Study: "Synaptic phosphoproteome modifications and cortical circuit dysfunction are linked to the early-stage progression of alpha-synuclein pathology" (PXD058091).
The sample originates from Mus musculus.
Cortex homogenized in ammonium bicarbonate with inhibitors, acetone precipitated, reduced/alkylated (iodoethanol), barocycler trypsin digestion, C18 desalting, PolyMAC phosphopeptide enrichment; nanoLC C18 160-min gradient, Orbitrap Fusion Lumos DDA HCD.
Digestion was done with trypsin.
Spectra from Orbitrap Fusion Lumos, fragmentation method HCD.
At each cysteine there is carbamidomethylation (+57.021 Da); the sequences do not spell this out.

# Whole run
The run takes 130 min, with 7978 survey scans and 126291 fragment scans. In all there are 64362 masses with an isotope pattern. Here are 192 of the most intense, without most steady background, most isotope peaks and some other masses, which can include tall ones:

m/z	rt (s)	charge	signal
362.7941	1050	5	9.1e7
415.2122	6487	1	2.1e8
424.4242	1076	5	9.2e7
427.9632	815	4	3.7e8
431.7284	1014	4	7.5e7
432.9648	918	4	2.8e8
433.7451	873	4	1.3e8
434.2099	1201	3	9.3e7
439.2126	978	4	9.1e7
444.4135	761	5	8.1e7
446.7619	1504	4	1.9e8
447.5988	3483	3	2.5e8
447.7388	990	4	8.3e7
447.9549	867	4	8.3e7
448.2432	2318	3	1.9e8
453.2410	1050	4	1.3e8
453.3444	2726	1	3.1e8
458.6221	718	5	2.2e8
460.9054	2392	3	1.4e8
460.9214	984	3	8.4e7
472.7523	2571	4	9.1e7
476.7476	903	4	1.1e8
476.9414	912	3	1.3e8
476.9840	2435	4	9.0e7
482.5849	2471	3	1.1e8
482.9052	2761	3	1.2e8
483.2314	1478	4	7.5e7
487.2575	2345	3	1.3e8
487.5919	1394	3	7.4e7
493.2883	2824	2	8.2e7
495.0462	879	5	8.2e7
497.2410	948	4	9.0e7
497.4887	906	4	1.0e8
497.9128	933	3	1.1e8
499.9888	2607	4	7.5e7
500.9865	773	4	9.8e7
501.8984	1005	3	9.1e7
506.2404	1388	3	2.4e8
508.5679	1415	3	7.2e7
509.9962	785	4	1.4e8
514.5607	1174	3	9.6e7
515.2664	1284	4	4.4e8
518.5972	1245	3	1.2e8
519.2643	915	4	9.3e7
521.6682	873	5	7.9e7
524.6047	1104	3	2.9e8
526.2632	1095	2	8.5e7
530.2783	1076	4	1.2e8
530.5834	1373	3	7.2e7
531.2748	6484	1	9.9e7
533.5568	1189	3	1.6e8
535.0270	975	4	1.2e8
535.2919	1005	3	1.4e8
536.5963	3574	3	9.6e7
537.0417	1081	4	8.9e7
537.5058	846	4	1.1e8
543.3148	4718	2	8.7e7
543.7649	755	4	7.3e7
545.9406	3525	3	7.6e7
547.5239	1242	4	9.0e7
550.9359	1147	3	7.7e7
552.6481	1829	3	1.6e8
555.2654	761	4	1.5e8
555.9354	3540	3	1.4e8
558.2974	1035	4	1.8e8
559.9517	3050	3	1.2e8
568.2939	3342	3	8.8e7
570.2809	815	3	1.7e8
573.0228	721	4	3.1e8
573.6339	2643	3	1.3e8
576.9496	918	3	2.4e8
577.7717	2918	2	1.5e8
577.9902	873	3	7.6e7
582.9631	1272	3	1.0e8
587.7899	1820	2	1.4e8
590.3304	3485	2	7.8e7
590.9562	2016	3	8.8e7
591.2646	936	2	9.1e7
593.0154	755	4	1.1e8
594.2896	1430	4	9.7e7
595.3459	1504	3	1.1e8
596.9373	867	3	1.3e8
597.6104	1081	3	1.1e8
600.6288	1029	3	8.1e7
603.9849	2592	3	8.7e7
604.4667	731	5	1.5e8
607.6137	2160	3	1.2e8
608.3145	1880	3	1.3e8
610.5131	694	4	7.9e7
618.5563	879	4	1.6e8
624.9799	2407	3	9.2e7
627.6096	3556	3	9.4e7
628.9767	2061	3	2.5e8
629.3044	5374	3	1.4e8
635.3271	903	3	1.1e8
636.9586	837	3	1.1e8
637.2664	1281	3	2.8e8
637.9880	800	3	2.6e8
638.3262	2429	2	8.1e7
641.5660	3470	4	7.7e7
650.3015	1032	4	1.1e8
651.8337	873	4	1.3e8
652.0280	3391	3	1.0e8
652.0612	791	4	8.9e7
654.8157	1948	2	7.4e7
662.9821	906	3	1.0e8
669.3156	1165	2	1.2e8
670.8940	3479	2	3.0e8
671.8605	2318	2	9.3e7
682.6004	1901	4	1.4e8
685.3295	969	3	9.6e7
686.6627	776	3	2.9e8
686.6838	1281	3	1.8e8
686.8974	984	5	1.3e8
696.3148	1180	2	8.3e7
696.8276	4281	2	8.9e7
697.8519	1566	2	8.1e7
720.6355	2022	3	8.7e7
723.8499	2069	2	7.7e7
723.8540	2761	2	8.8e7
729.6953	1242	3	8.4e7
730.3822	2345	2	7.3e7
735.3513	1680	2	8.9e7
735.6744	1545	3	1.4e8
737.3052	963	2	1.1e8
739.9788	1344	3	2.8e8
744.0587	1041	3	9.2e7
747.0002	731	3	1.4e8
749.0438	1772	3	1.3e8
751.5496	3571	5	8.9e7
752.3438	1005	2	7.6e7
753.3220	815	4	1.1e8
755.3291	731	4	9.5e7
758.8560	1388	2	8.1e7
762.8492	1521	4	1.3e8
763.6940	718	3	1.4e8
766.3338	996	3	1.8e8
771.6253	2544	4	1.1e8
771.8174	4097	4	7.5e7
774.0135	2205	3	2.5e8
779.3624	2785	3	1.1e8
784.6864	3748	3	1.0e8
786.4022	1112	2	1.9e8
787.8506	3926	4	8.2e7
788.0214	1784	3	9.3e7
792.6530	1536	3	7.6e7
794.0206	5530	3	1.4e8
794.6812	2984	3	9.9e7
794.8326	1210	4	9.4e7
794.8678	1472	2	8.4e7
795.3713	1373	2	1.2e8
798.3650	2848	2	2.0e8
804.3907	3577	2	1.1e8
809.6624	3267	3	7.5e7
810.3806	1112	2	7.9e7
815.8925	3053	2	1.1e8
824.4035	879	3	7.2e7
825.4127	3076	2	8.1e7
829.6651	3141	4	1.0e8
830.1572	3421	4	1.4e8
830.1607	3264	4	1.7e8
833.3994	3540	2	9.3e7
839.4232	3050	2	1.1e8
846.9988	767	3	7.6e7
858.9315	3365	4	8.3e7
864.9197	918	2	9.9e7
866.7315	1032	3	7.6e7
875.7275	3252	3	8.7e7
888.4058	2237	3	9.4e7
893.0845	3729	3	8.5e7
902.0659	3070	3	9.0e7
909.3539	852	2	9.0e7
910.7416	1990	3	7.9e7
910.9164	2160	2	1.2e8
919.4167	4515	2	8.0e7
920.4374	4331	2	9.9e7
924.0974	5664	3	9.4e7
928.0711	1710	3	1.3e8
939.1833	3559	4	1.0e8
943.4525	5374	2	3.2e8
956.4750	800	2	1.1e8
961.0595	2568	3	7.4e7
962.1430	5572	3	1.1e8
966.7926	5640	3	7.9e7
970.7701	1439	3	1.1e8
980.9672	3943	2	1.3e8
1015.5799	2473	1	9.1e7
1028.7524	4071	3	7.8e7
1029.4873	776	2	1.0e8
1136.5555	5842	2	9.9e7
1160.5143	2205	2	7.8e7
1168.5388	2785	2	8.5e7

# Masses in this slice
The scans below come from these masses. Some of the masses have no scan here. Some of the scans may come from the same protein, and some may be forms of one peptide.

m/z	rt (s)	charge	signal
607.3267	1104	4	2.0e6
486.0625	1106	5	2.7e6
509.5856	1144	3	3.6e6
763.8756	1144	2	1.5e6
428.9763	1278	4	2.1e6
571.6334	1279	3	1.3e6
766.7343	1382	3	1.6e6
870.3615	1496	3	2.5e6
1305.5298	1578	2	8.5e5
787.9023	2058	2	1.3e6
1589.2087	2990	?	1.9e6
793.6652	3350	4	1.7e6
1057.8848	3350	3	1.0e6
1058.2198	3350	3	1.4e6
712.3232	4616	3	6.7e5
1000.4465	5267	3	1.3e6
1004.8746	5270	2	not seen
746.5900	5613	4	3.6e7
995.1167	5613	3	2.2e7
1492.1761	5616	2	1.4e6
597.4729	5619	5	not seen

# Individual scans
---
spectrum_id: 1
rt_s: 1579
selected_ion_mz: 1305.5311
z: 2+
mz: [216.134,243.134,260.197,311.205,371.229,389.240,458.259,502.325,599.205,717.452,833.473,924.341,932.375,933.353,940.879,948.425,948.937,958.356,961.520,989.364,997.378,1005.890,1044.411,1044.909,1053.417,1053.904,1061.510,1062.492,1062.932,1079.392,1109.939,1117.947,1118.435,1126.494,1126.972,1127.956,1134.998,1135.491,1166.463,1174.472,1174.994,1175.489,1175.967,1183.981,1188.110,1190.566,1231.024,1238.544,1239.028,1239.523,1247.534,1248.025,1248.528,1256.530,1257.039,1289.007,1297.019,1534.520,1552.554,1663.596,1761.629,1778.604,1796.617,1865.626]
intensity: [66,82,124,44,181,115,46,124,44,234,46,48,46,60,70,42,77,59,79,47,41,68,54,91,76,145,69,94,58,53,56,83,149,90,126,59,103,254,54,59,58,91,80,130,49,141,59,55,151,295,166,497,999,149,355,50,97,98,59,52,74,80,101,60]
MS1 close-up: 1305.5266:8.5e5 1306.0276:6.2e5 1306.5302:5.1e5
Peak identities:
1257.039 → precursor-98(2+) isotope
1135.491 → y20-98(2+) isotope
717.452 → y6
371.229 → y3-18
1256.530 → precursor-98(2+)
1183.981 → y20(2+)
260.197 → y2
502.325 → y4
389.240 → y3
1134.998 → y20-98(2+)
1534.520 → b13
1297.019 → precursor-17(2+)
1175.489 → y20-18(2+) isotope
961.520 → y8
948.937 → y16-17(2+)
1005.890 → b18-98(2+)
1174.994 → y20-18(2+)
458.259 → SKIE internal
599.205 → b6-98
948.425 → y16-18(2+)
Candidates, best first: {"QN[Deamidated]GS[Phospho]NDSDRYSDNDEDSKIELK": "75%"}

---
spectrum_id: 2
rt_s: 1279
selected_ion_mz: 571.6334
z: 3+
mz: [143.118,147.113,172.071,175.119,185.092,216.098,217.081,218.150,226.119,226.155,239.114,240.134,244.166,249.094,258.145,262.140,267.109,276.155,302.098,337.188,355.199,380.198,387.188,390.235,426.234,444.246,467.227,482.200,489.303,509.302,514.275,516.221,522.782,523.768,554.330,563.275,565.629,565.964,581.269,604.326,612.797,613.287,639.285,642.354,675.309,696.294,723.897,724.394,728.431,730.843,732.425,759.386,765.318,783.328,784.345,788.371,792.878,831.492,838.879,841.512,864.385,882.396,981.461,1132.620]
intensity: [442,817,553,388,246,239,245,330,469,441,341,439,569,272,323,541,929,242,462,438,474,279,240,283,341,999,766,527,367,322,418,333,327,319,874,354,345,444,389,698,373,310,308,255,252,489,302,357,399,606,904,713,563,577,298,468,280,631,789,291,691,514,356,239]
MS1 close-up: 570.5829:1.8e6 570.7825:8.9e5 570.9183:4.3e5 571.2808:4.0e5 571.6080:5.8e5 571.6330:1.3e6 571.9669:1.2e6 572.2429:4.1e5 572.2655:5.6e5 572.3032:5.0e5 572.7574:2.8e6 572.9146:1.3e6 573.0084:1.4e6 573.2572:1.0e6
Peak identities:
267.109 → b2
732.425 → y6
147.113 → y1
604.326 → y5
864.385 → b8-18
831.492 → y7
783.328 → b7
765.318 → b7-18
262.140 → y2
482.200 → b4
882.396 → b8
696.294 → b6
565.964 → precursor-18(3+) isotope
581.269 → b5
612.797 → b11(2+)
489.303 → y4
724.394 → y13(2+) isotope
981.461 → b9
565.629 → precursor-18(3+)
239.114 → a2
509.302 → y9(2+)
723.897 → y13(2+)
390.235 → y3
217.081 → ES internal
216.098 → SQ internal
1132.620 → y10
Candidates, best first: {"HESQVDSVVKDVKDK": "99%"}

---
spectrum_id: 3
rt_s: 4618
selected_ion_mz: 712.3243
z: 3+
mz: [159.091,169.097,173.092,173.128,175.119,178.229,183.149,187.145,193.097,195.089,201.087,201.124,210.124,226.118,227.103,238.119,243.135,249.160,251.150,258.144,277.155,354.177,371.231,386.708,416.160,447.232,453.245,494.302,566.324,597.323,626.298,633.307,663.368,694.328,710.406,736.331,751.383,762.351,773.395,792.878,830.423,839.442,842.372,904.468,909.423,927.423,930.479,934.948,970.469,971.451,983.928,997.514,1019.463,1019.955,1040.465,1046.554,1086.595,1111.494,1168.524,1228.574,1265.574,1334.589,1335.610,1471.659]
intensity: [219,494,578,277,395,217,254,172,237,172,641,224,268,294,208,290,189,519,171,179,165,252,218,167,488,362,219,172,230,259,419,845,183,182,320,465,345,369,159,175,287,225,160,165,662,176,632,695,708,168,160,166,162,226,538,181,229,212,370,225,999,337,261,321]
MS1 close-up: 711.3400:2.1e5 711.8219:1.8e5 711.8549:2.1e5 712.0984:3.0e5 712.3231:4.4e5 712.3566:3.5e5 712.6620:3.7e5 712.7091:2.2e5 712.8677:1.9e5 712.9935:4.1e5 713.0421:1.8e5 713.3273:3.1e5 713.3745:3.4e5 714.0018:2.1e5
Peak identities:
1265.574 → y11
633.307 → y5
970.469 → y19-98(2+)
934.948 → y18-98(2+)
909.423 → y7
1040.465 → y8
169.097 → b2
736.331 → y13-98(2+)
175.119 → y1
1168.524 → y10
762.351 → y6
447.232 → y4
1334.589 → y12-98
1471.659 → y13-98
226.118 → b3
354.177 → b5
566.324 → b7
453.245 → b6
159.091 → Imm-W
1111.494 → y9
792.878 → y14-98(2+)
251.150 → LH internal
386.708 → b9-98(2+)
997.514 → b12-98
1019.463 → y19(2+)
983.928 → y18(2+)
Candidates, best first: {"PAGGAVLHS[Phospho]PGAMFEWGSQR": "99%"}

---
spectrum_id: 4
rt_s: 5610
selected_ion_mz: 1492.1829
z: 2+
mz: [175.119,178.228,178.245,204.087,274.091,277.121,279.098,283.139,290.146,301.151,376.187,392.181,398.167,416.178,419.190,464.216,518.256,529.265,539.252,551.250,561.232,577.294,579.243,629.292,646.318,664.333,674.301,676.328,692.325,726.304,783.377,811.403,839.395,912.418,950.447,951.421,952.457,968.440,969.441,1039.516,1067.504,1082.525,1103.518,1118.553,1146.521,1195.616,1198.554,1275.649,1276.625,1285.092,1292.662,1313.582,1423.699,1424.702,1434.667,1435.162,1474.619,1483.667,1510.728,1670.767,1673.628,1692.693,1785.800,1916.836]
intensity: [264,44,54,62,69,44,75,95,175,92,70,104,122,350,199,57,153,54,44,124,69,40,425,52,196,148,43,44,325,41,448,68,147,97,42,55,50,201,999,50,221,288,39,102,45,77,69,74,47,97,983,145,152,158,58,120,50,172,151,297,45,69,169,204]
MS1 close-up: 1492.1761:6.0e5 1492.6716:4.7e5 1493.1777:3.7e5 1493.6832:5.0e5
Peak identities:
969.441 → y8
1292.662 → y11
783.377 → y6
579.243 → b5
416.178 → b4
692.325 → b6
1670.767 → y14
1082.525 → y9
175.119 → y1
1067.504 → b9
1916.836 → y16
968.440 → b8
419.190 → y3
646.318 → y5
290.146 → y2
1483.667 → precursor-17(2+)
1785.800 → y15
1424.702 → y12 isotope
518.256 → y4
1423.699 → y12
1510.728 → y13
664.333 → a6
839.395 → b7
1313.582 → b11
551.250 → a5
398.167 → b4-18
1435.162 → y24(2+) isotope
392.181 → DYI internal
912.418 → y7
283.139 → b3-18
301.151 → b3
1195.616 → y10
279.098 → DY internal
1275.649 → y11-17
376.187 → FEV internal
1198.554 → b10
561.232 → b5-18
811.403 → a7
1434.667 → y24(2+)
464.216 → GKDY internal
951.421 → b16(2+)
629.292 → y5-17
1039.516 → a9
1146.521 → y19(2+)
277.121 → FE internal
539.252 → DYIF internal
Candidates, best first: {"DGKDYIFEVMDCSMPLIGEHQVEDR": "90%"}

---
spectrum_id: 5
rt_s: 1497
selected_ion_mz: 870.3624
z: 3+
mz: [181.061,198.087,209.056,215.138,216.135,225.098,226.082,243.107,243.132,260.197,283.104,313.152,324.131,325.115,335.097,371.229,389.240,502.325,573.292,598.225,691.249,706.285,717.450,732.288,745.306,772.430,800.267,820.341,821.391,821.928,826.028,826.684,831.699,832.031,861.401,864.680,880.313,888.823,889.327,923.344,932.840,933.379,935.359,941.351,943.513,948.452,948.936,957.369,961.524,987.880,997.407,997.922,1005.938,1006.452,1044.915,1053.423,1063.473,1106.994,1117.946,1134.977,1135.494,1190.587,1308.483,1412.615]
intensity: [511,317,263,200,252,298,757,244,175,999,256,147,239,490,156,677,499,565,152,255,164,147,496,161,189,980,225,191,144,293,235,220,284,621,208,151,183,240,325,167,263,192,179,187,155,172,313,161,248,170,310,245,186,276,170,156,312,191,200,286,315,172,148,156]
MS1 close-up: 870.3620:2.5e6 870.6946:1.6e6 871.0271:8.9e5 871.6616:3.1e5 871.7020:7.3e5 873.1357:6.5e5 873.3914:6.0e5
Peak identities:
260.197 → y2
226.082 → b2-17
371.229 → y3-18
502.325 → y4
389.240 → y3
717.450 → y6
225.098 → b2-18
283.104 → b3-17
598.225 → b6-18
216.135 → SK internal
961.524 → y8
243.107 → b2
215.138 → IE-28 internal
941.351 → b17-98(2+)
1005.938 → y17-98(2+)
243.132 → IE internal
1190.587 → y10
957.369 → b9-17
943.513 → y8-18
864.680 → precursor-17(3+)
Candidates, best first: {"QNGSNDSDRYS[Phospho]DNDEDSKIELK": "65%", "QNGSNDS[Phospho]DRYSDNDEDSKIELK": "20%"}

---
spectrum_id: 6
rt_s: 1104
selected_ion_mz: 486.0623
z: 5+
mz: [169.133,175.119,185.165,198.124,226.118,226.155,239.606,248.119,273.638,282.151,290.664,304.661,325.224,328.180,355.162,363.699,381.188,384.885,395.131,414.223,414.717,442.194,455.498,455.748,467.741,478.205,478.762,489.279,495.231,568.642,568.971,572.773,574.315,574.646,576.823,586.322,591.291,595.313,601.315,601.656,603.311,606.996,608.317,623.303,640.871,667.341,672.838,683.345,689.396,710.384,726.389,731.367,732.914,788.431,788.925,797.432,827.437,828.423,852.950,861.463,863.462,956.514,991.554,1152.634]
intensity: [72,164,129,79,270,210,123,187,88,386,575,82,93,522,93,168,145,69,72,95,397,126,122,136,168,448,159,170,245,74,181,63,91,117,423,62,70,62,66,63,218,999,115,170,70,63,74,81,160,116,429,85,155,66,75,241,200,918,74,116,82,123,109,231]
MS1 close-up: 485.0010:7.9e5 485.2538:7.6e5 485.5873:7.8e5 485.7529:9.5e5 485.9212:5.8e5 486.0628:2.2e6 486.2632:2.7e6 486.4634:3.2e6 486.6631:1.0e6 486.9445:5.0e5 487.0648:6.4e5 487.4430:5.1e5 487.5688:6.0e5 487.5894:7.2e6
Peak identities:
606.996 → y16(3+)
828.423 → y7
478.205 → b4-17
576.823 → y10(2+)
414.717 → y7(2+)
226.118 → b2-18
495.231 → b4
797.432 → y14(2+)
1152.634 → y10
603.311 → y5
226.155 → PK internal
248.119 → b4(2+)
175.119 → y1
689.396 → y12(2+)
478.762 → y8(2+)
732.914 → y13(2+)
381.188 → b3
442.194 → PQES internal
239.606 → b4-17(2+)
956.514 → y8
574.646 → y15(3+)
861.463 → y15(2+)
608.317 → b5
355.162 → PQE internal
325.224 → KPV internal
731.367 → y6
304.661 → b5(2+)
788.925 → y14-17(2+)
852.950 → y15-17(2+)
640.871 → y11(2+)
591.291 → b5-17
384.885 → y10(3+)
788.431 → y14-18(2+)
667.341 → PQESPK internal
Candidates, best first: {"KDHNIPQESPKPVKPQGELER": "99%"}

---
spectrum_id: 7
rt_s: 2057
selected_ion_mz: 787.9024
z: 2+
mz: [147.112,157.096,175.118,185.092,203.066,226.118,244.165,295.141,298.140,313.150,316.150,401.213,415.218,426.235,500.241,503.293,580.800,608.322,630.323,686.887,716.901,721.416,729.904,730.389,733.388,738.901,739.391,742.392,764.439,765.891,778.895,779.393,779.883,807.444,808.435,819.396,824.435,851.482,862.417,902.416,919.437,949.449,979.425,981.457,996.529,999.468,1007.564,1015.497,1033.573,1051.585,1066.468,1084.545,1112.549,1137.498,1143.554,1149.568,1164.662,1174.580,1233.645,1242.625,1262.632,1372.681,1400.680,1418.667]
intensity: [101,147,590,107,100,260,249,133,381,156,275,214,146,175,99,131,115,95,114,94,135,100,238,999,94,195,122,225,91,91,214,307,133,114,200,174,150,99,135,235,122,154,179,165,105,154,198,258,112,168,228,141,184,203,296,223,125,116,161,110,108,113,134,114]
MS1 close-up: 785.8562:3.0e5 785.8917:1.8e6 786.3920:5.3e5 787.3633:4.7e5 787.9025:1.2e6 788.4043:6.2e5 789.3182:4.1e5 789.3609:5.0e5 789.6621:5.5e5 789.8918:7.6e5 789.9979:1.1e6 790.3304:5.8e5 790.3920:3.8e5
Peak identities:
779.393 → precursor-17(2+)
244.165 → y2
1149.568 → y10
778.895 → precursor-18(2+)
426.235 → b4
1051.585 → y10-98
313.150 → b3
949.449 → y8
157.096 → a2
862.417 → y7
295.141 → b3-18
1164.662 → y11-98
185.092 → b2
147.112 → y1
764.439 → y7-98
Candidates, best first: {"SPQLSLSPRPTS[Phospho]PK": "85%", "SPQLSLSPRPT[Phospho]SPK": "10%"}
Probably mixed in: DSIVQLCTTRPER, 2+, precursor 787.90. Ions: y1 175.118, b2 203.066, b3 316.150, y3 401.213, b4 415.218, y7 919.437, b10 1174.580, b12 1400.680

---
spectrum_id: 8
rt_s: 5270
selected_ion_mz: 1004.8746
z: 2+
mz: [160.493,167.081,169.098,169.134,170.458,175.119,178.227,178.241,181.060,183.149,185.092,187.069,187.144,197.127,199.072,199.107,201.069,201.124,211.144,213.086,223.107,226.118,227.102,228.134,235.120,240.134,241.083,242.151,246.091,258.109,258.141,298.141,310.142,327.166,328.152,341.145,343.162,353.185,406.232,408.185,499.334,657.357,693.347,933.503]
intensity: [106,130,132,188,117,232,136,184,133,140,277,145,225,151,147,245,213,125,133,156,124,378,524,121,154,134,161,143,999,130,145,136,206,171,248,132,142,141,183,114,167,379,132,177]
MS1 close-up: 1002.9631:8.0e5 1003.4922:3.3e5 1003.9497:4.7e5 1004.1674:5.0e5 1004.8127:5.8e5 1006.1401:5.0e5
Peak identities: no ion series assigned
Candidates, best first: unassigned

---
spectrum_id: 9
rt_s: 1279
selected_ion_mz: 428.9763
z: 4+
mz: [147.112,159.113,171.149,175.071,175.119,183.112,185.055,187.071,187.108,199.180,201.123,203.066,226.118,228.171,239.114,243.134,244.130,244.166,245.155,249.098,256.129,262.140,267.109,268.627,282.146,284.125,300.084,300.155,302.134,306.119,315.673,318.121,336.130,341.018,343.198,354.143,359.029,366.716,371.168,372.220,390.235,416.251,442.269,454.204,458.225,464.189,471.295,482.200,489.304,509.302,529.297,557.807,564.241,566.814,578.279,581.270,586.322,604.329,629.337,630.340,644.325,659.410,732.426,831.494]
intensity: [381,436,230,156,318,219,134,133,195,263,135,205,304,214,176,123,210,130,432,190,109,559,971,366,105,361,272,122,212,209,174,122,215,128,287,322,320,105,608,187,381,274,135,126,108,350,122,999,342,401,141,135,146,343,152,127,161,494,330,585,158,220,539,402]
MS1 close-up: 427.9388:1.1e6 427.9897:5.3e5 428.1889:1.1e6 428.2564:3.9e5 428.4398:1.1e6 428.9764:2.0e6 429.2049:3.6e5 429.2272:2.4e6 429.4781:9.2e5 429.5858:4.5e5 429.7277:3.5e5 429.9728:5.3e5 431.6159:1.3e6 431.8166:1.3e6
Same neutral mass as scan 2, at another charge and at about the same time. Shared peaks include that scan's y1, y2, y3, y4, y5, y6, y7 and y9(2+).
Peak identities:
482.200 → b4
267.109 → b2
262.140 → y2
732.426 → y6
604.329 → y5
245.155 → y4(2+)
831.494 → y7
509.302 → y9(2+)
390.235 → y3
147.112 → y1
284.125 → VDS-18 internal
464.189 → b4-18
566.814 → y10(2+)
489.304 → y4
354.143 → b3
343.198 → VKD internal
416.251 → y7(2+)
336.130 → b3-18
228.171 → VK internal
302.134 → VDS internal
244.130 → y2-18
203.066 → DS internal
187.108 → y3-17(2+)
249.098 → b2-18
372.220 → y3-18
239.114 → a2
586.322 → y5-18
175.071 → DS-28 internal
564.241 → b5-17
557.807 → y10-18(2+)
442.269 → VVKD internal
185.055 → DS-18 internal
581.270 → b5
454.204 → a4
471.295 → y4-18
458.225 → DVKD internal
366.716 → y6(2+)
Candidates, best first: {"HESQVDSVVKDVKDK": "99%"}

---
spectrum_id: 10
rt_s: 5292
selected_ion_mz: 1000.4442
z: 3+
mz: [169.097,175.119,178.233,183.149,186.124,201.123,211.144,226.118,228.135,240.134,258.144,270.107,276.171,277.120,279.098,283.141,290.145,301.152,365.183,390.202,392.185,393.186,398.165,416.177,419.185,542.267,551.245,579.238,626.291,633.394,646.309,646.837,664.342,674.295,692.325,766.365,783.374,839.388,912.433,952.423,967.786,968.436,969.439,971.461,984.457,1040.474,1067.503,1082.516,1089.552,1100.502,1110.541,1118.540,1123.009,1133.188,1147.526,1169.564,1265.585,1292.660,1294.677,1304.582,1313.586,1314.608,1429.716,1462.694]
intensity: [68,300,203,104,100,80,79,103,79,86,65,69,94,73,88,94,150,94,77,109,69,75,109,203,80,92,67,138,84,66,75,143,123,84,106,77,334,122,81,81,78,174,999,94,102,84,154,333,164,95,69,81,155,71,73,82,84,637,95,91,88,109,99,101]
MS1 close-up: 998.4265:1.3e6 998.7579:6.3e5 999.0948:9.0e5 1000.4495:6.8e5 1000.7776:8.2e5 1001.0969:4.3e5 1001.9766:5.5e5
Compared with scan 4, the neutral mass is about 15.96 Da heavier. Recurring here: scan 4's y2, y3, y5, y6, y7, y8, y9 and y11.
Peak identities:
969.439 → y8
1292.660 → y11
783.374 → y6
1082.516 → y9
175.119 → y1
416.177 → b4
968.436 → b8
1067.503 → b9
290.145 → y2
646.837 → y11(2+)
579.238 → b5
839.388 → b7
398.165 → b4-18
390.202 → IFE internal
692.325 → b6
183.149 → PL-28 internal
186.124 → GK internal
283.141 → b3-18
301.152 → b3
279.098 → DY internal
1313.586 → b11
912.433 → y7
952.423 → y8-17
419.185 → y3
211.144 → PL internal
228.135 → QV internal
646.309 → y5
277.120 → FE internal
392.185 → y6(2+)
551.245 → a5
Candidates, best first: {"DGKDYIFEVMDCSM[Oxidation]PLIGEHQVEDR": "65%", "DGKDYIFEVM[Oxidation]DCSMPLIGEHQVEDR": "35%"}

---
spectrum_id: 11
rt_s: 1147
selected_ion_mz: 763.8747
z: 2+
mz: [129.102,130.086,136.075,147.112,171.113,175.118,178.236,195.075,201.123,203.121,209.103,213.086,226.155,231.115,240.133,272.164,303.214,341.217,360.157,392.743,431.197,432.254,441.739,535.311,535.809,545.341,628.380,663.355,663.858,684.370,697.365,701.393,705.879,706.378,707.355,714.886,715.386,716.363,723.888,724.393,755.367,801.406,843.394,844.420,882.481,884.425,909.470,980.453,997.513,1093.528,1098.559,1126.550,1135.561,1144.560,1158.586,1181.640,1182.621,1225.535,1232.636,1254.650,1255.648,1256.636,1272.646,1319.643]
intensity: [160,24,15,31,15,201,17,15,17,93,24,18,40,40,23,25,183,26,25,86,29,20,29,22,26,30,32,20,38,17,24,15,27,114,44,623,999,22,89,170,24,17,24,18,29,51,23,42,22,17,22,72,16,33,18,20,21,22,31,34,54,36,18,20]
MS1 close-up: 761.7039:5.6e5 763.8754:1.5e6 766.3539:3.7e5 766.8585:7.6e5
Peak identities:
715.386 → precursor-98(2+) isotope
714.886 → precursor-98(2+)
175.118 → y1
303.214 → y2
203.121 → a2
392.743 → y6-98(2+)
1126.550 → b10-98
884.425 → b8-98
980.453 → y7-17
231.115 → b2
1254.650 → b11-98
628.380 → y5-98
545.341 → y4
431.197 → b4
441.739 → y6(2+)
535.809 → y9-98(2+) isotope
360.157 → b3
755.367 → precursor-17(2+)
997.513 → b9-98
535.311 → y9-98(2+)
432.254 → y3
801.406 → b7
171.113 → AV internal
Candidates, best first: {"MVEAVDRT[Phospho]IEKR": "99%"}

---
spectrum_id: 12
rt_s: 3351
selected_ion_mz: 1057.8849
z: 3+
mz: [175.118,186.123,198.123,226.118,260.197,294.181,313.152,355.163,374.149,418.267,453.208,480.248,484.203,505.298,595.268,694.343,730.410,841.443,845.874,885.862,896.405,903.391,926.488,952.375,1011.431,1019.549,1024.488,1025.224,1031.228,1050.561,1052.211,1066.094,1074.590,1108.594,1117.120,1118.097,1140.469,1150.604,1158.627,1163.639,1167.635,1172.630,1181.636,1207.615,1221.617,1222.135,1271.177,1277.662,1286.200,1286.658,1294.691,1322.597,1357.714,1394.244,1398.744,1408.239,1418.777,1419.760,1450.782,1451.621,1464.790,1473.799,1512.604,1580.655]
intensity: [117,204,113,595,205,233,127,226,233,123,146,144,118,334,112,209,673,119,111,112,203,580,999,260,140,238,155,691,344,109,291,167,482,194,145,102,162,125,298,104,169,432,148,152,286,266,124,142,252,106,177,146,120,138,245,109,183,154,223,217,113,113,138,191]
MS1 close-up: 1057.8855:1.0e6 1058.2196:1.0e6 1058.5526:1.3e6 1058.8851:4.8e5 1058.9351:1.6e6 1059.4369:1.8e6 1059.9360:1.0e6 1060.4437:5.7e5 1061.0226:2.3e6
Peak identities:
926.488 → b8-98
1025.224 → precursor-98(3+)
730.410 → y7
226.118 → PQ internal
1074.590 → y20(2+)
1172.630 → b21-98(2+)
505.298 → y5
1052.211 → precursor-17(3+)
1221.617 → b21(2+)
374.149 → b3
260.197 → y2
1108.594 → b20-98(2+)
1294.691 → b12-98
1277.662 → y23-18(2+)
313.152 → SPQ internal
418.267 → y4
841.443 → y8-17
198.123 → PQ-28 internal
1286.658 → y23(2+)
Candidates, best first: {"MNQLLSRT[Phospho]PALSPQRPLTTQQPQSGTLK": "65%", "MNQLLS[Phospho]RTPALSPQRPLTTQQPQSGTLK": "25%"}

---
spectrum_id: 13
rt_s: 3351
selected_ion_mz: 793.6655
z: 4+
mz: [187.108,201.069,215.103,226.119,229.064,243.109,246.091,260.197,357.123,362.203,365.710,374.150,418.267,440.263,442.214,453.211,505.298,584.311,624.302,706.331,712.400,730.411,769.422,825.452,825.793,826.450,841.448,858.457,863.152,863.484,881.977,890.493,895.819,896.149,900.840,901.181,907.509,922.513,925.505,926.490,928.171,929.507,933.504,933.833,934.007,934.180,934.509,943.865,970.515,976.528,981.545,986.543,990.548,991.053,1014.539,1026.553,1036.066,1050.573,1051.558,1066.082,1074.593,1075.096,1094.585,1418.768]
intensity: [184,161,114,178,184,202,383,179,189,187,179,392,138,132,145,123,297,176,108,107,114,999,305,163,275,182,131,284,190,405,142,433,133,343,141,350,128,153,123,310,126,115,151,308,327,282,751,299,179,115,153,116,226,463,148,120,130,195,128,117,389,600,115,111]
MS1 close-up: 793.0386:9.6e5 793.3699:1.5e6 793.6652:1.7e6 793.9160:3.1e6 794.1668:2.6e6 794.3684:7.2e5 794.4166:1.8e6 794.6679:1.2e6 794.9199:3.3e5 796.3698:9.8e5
Peak identities:
730.411 → y7
1075.096 → y20(2+) isotope
991.053 → y18(2+) isotope
890.493 → y16(2+)
374.150 → b3
1074.593 → y20(2+)
246.091 → b2
934.007 → y17(2+)
926.490 → b8-98
933.833 → y25(3+) isotope
769.422 → y14-17(2+)
505.298 → y5
990.548 → y18(2+)
243.109 → NQ internal
357.123 → b3-17
229.064 → b2-17
260.197 → y2
365.710 → y7(2+)
226.119 → PQ internal
981.545 → y18-18(2+)
933.504 → y25(3+)
881.977 → y16-17(2+)
418.267 → y4
841.448 → y8-17
453.211 → b7-18(2+)
1066.082 → y20-17(2+)
1094.585 → b10-98
712.400 → y7-18
Candidates, best first: {"MNQLLS[Phospho]RTPALSPQRPLTTQQPQSGTLK": "65%", "MNQLLSRT[Phospho]PALSPQRPLTTQQPQSGTLK": "30%"}

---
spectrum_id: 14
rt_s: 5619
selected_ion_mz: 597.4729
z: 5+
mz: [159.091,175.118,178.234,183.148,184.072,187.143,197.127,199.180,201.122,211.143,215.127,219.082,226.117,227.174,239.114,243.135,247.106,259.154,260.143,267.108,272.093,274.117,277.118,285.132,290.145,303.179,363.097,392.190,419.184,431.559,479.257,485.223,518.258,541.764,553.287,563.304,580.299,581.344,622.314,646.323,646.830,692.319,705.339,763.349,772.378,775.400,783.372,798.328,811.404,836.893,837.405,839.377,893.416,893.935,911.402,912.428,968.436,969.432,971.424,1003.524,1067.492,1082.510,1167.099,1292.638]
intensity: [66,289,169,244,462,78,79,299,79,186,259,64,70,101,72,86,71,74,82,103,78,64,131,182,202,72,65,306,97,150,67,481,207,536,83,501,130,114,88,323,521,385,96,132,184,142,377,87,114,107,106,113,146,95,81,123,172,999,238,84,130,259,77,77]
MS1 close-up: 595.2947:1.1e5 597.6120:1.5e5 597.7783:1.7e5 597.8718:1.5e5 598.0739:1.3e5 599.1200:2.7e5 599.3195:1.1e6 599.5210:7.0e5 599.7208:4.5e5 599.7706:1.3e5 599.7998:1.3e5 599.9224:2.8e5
Same neutral mass as scan 4, in a different charge state and at about the same time. Recurring here: scan 4's y3, y4, y5, y6, y7, y8, y9 and y11.
Peak identities:
969.432 → y8
541.764 → y9(2+)
646.830 → y11(2+)
485.223 → y8(2+)
692.319 → b6
783.372 → y6
646.323 → y5
392.190 → y6(2+)
199.180 → LI-28 internal
175.118 → y1
1082.510 → y9
183.148 → PL-28 internal
518.258 → y4
290.145 → y2
211.143 → PL internal
968.436 → b8
431.559 → y11(3+)
893.416 → y15(2+)
277.118 → FE internal
1067.492 → b9
912.428 → y7
839.377 → b7
267.108 → EH internal
227.174 → LI internal
419.184 → y3
1292.638 → y11
239.114 → EH-28 internal
363.097 → DCS internal
Candidates, best first: {"DGKDYIFEVMDCSMPLIGEHQVEDR": "99%"}

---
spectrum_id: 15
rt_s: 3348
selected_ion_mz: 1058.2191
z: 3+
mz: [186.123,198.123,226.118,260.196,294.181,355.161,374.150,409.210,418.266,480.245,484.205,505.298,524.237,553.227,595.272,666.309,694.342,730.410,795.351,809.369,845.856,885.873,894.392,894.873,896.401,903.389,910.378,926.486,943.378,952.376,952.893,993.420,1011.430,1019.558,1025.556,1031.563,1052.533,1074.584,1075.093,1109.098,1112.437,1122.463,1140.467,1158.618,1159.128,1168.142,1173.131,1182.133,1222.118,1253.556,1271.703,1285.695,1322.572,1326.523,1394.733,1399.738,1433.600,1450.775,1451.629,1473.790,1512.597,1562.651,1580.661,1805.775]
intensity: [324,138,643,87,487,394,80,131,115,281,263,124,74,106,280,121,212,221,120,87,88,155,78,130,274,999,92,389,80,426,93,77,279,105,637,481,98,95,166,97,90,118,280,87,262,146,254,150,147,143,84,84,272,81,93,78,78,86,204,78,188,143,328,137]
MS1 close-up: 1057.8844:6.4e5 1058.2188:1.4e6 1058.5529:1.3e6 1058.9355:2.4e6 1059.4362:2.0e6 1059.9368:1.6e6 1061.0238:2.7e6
Peak identities:
1025.556 → precursor-98(3+)
355.161 → Q[Deamidated]QP internal
926.486 → b8-98
1173.131 → b21-98(2+)
730.410 → y7
1075.093 → y20(2+)
1222.118 → b21(2+)
505.298 → y5
418.266 → y4
1052.533 → precursor-17(3+)
1109.098 → b20-98(2+)
260.196 → y2
1285.695 → b23-98(2+)
374.150 → b3
1399.738 → y13
Candidates, best first: {"MNQLLSRT[Phospho]PALSPQRPLTTQ[Deamidated]QPQSGTLK": "55%", "MNQLLSRT[Phospho]PALSPQ[Deamidated]RPLTTQQPQSGTLK": "10%", "MNQLLSRT[Phospho]PALSPQRPLTTQQ[Deamidated]PQSGTLK": "10%"}

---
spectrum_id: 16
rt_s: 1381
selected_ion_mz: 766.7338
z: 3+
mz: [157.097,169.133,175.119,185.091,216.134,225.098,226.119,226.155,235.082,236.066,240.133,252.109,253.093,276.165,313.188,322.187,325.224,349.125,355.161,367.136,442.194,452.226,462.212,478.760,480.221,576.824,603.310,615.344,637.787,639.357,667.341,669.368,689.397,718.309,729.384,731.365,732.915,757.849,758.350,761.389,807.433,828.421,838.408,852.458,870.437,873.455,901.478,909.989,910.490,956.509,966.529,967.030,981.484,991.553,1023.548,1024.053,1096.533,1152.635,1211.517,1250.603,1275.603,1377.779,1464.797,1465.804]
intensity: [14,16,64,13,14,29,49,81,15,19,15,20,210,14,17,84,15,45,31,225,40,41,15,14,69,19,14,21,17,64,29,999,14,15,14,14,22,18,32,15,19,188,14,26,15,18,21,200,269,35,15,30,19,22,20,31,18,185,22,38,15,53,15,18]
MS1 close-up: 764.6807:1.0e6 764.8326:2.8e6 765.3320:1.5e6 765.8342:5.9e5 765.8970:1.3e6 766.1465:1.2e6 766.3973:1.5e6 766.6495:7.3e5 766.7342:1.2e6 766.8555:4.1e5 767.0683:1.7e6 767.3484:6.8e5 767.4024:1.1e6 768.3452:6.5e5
Against scan 6, this peptide measures about 128.10 Da lighter. Shared peaks include that scan's y6, y7, y8, y8(2+), y10, y10(2+), y12(2+) and y13(2+). Shifted by that mass: scan 6's b3 to 253.093 (b2 here), b4 to 367.136 (b3 here), b5 to 480.221 (b4 here).
Peak identities:
910.490 → y16(2+) isotope
367.136 → b3
253.093 → b2
909.989 → y16(2+)
828.421 → y7
1152.635 → y10
226.155 → PK internal
480.221 → b4
175.119 → y1
1377.779 → y12
226.119 → PQ internal
349.125 → b3-18
452.226 → a4
442.194 → PQES internal
956.509 → y8
355.161 → PQE internal
1024.053 → y18(2+) isotope
967.030 → y17(2+) isotope
667.341 → PQESPK internal
225.098 → a2
852.458 → y15-18(2+)
732.915 → y13(2+)
901.478 → y16-17(2+)
252.109 → HN internal
1023.548 → y18(2+)
576.824 → y10(2+)
1465.804 → y13 isotope
313.188 → SPK internal
966.529 → y17(2+)
1464.797 → y13
462.212 → b4-18
325.224 → KPV internal
235.082 → b2-18
689.397 → y12(2+)
731.365 → y6
603.310 → y5
478.760 → y8(2+)
157.097 → SP-28 internal
185.091 → SP internal
Candidates, best first: {"DHNIPQESPKPVKPQGELER": "99%"}

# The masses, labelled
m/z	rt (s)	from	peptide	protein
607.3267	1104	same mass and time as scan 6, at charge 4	KDHNIPQESPKPVKPQGELER	Myh10
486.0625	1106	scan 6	KDHNIPQESPKPVKPQGELER	Myh10
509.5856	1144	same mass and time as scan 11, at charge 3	MVEAVDRT[Phospho]IEKR	Znf365
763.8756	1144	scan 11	MVEAVDRT[Phospho]IEKR	Znf365
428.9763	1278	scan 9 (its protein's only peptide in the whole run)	HESQVDSVVKDVKDK	Reep5 (rests on one peptide)
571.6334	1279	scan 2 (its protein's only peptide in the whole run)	HESQVDSVVKDVKDK	Reep5 (rests on one peptide)
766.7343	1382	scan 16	DHNIPQESPKPVKPQGELER	Myh10
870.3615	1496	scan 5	QNGSNDSDRYS[Phospho]DNDEDSKIELK (site uncertain)	Tmpo
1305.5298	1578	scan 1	QN[Deamidated]GS[Phospho]NDSDRYSDNDEDSKIELK (uncertain)	Tmpo, if the peptide is right
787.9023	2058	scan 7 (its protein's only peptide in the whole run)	SPQLSLSPRPTS[Phospho]PK (site uncertain)	Wiz (rests on one peptide)
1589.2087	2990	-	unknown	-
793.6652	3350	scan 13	MNQLLS[Phospho]RTPALSPQRPLTTQQPQSGTLK (site uncertain)	Syn2
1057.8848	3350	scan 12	MNQLLSRT[Phospho]PALSPQRPLTTQQPQSGTLK (site uncertain)	Syn2
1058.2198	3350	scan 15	MNQLLSRT[Phospho]PALSPQRPLTTQ[Deamidated]QPQSGTLK (uncertain)	Syn2, if the peptide is right
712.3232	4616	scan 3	PAGGAVLHS[Phospho]PGAMFEWGSQR	Rogdi
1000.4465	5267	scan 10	DGKDYIFEVMDCSM[Oxidation]PLIGEHQVEDR (site uncertain)	Syn2
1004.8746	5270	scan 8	unknown	-
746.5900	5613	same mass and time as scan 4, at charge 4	DGKDYIFEVMDCSMPLIGEHQVEDR	Syn2
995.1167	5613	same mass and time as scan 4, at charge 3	DGKDYIFEVMDCSMPLIGEHQVEDR	Syn2
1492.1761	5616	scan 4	DGKDYIFEVMDCSMPLIGEHQVEDR	Syn2
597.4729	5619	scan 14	DGKDYIFEVMDCSMPLIGEHQVEDR	Syn2

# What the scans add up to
- Scans 4, 10, 12, 13 and 14: 2 peptides of Synapsin-2 (Syn2, Q64332). These scans cover residues 380-404 and 415-442 of its 586 residues. Scan 15 may belong here too.
- Scans 6 and 16: 2 peptides of Myosin-10 (Myh10, Q5SV64). These scans cover residues 206-226 of its 2007 residues.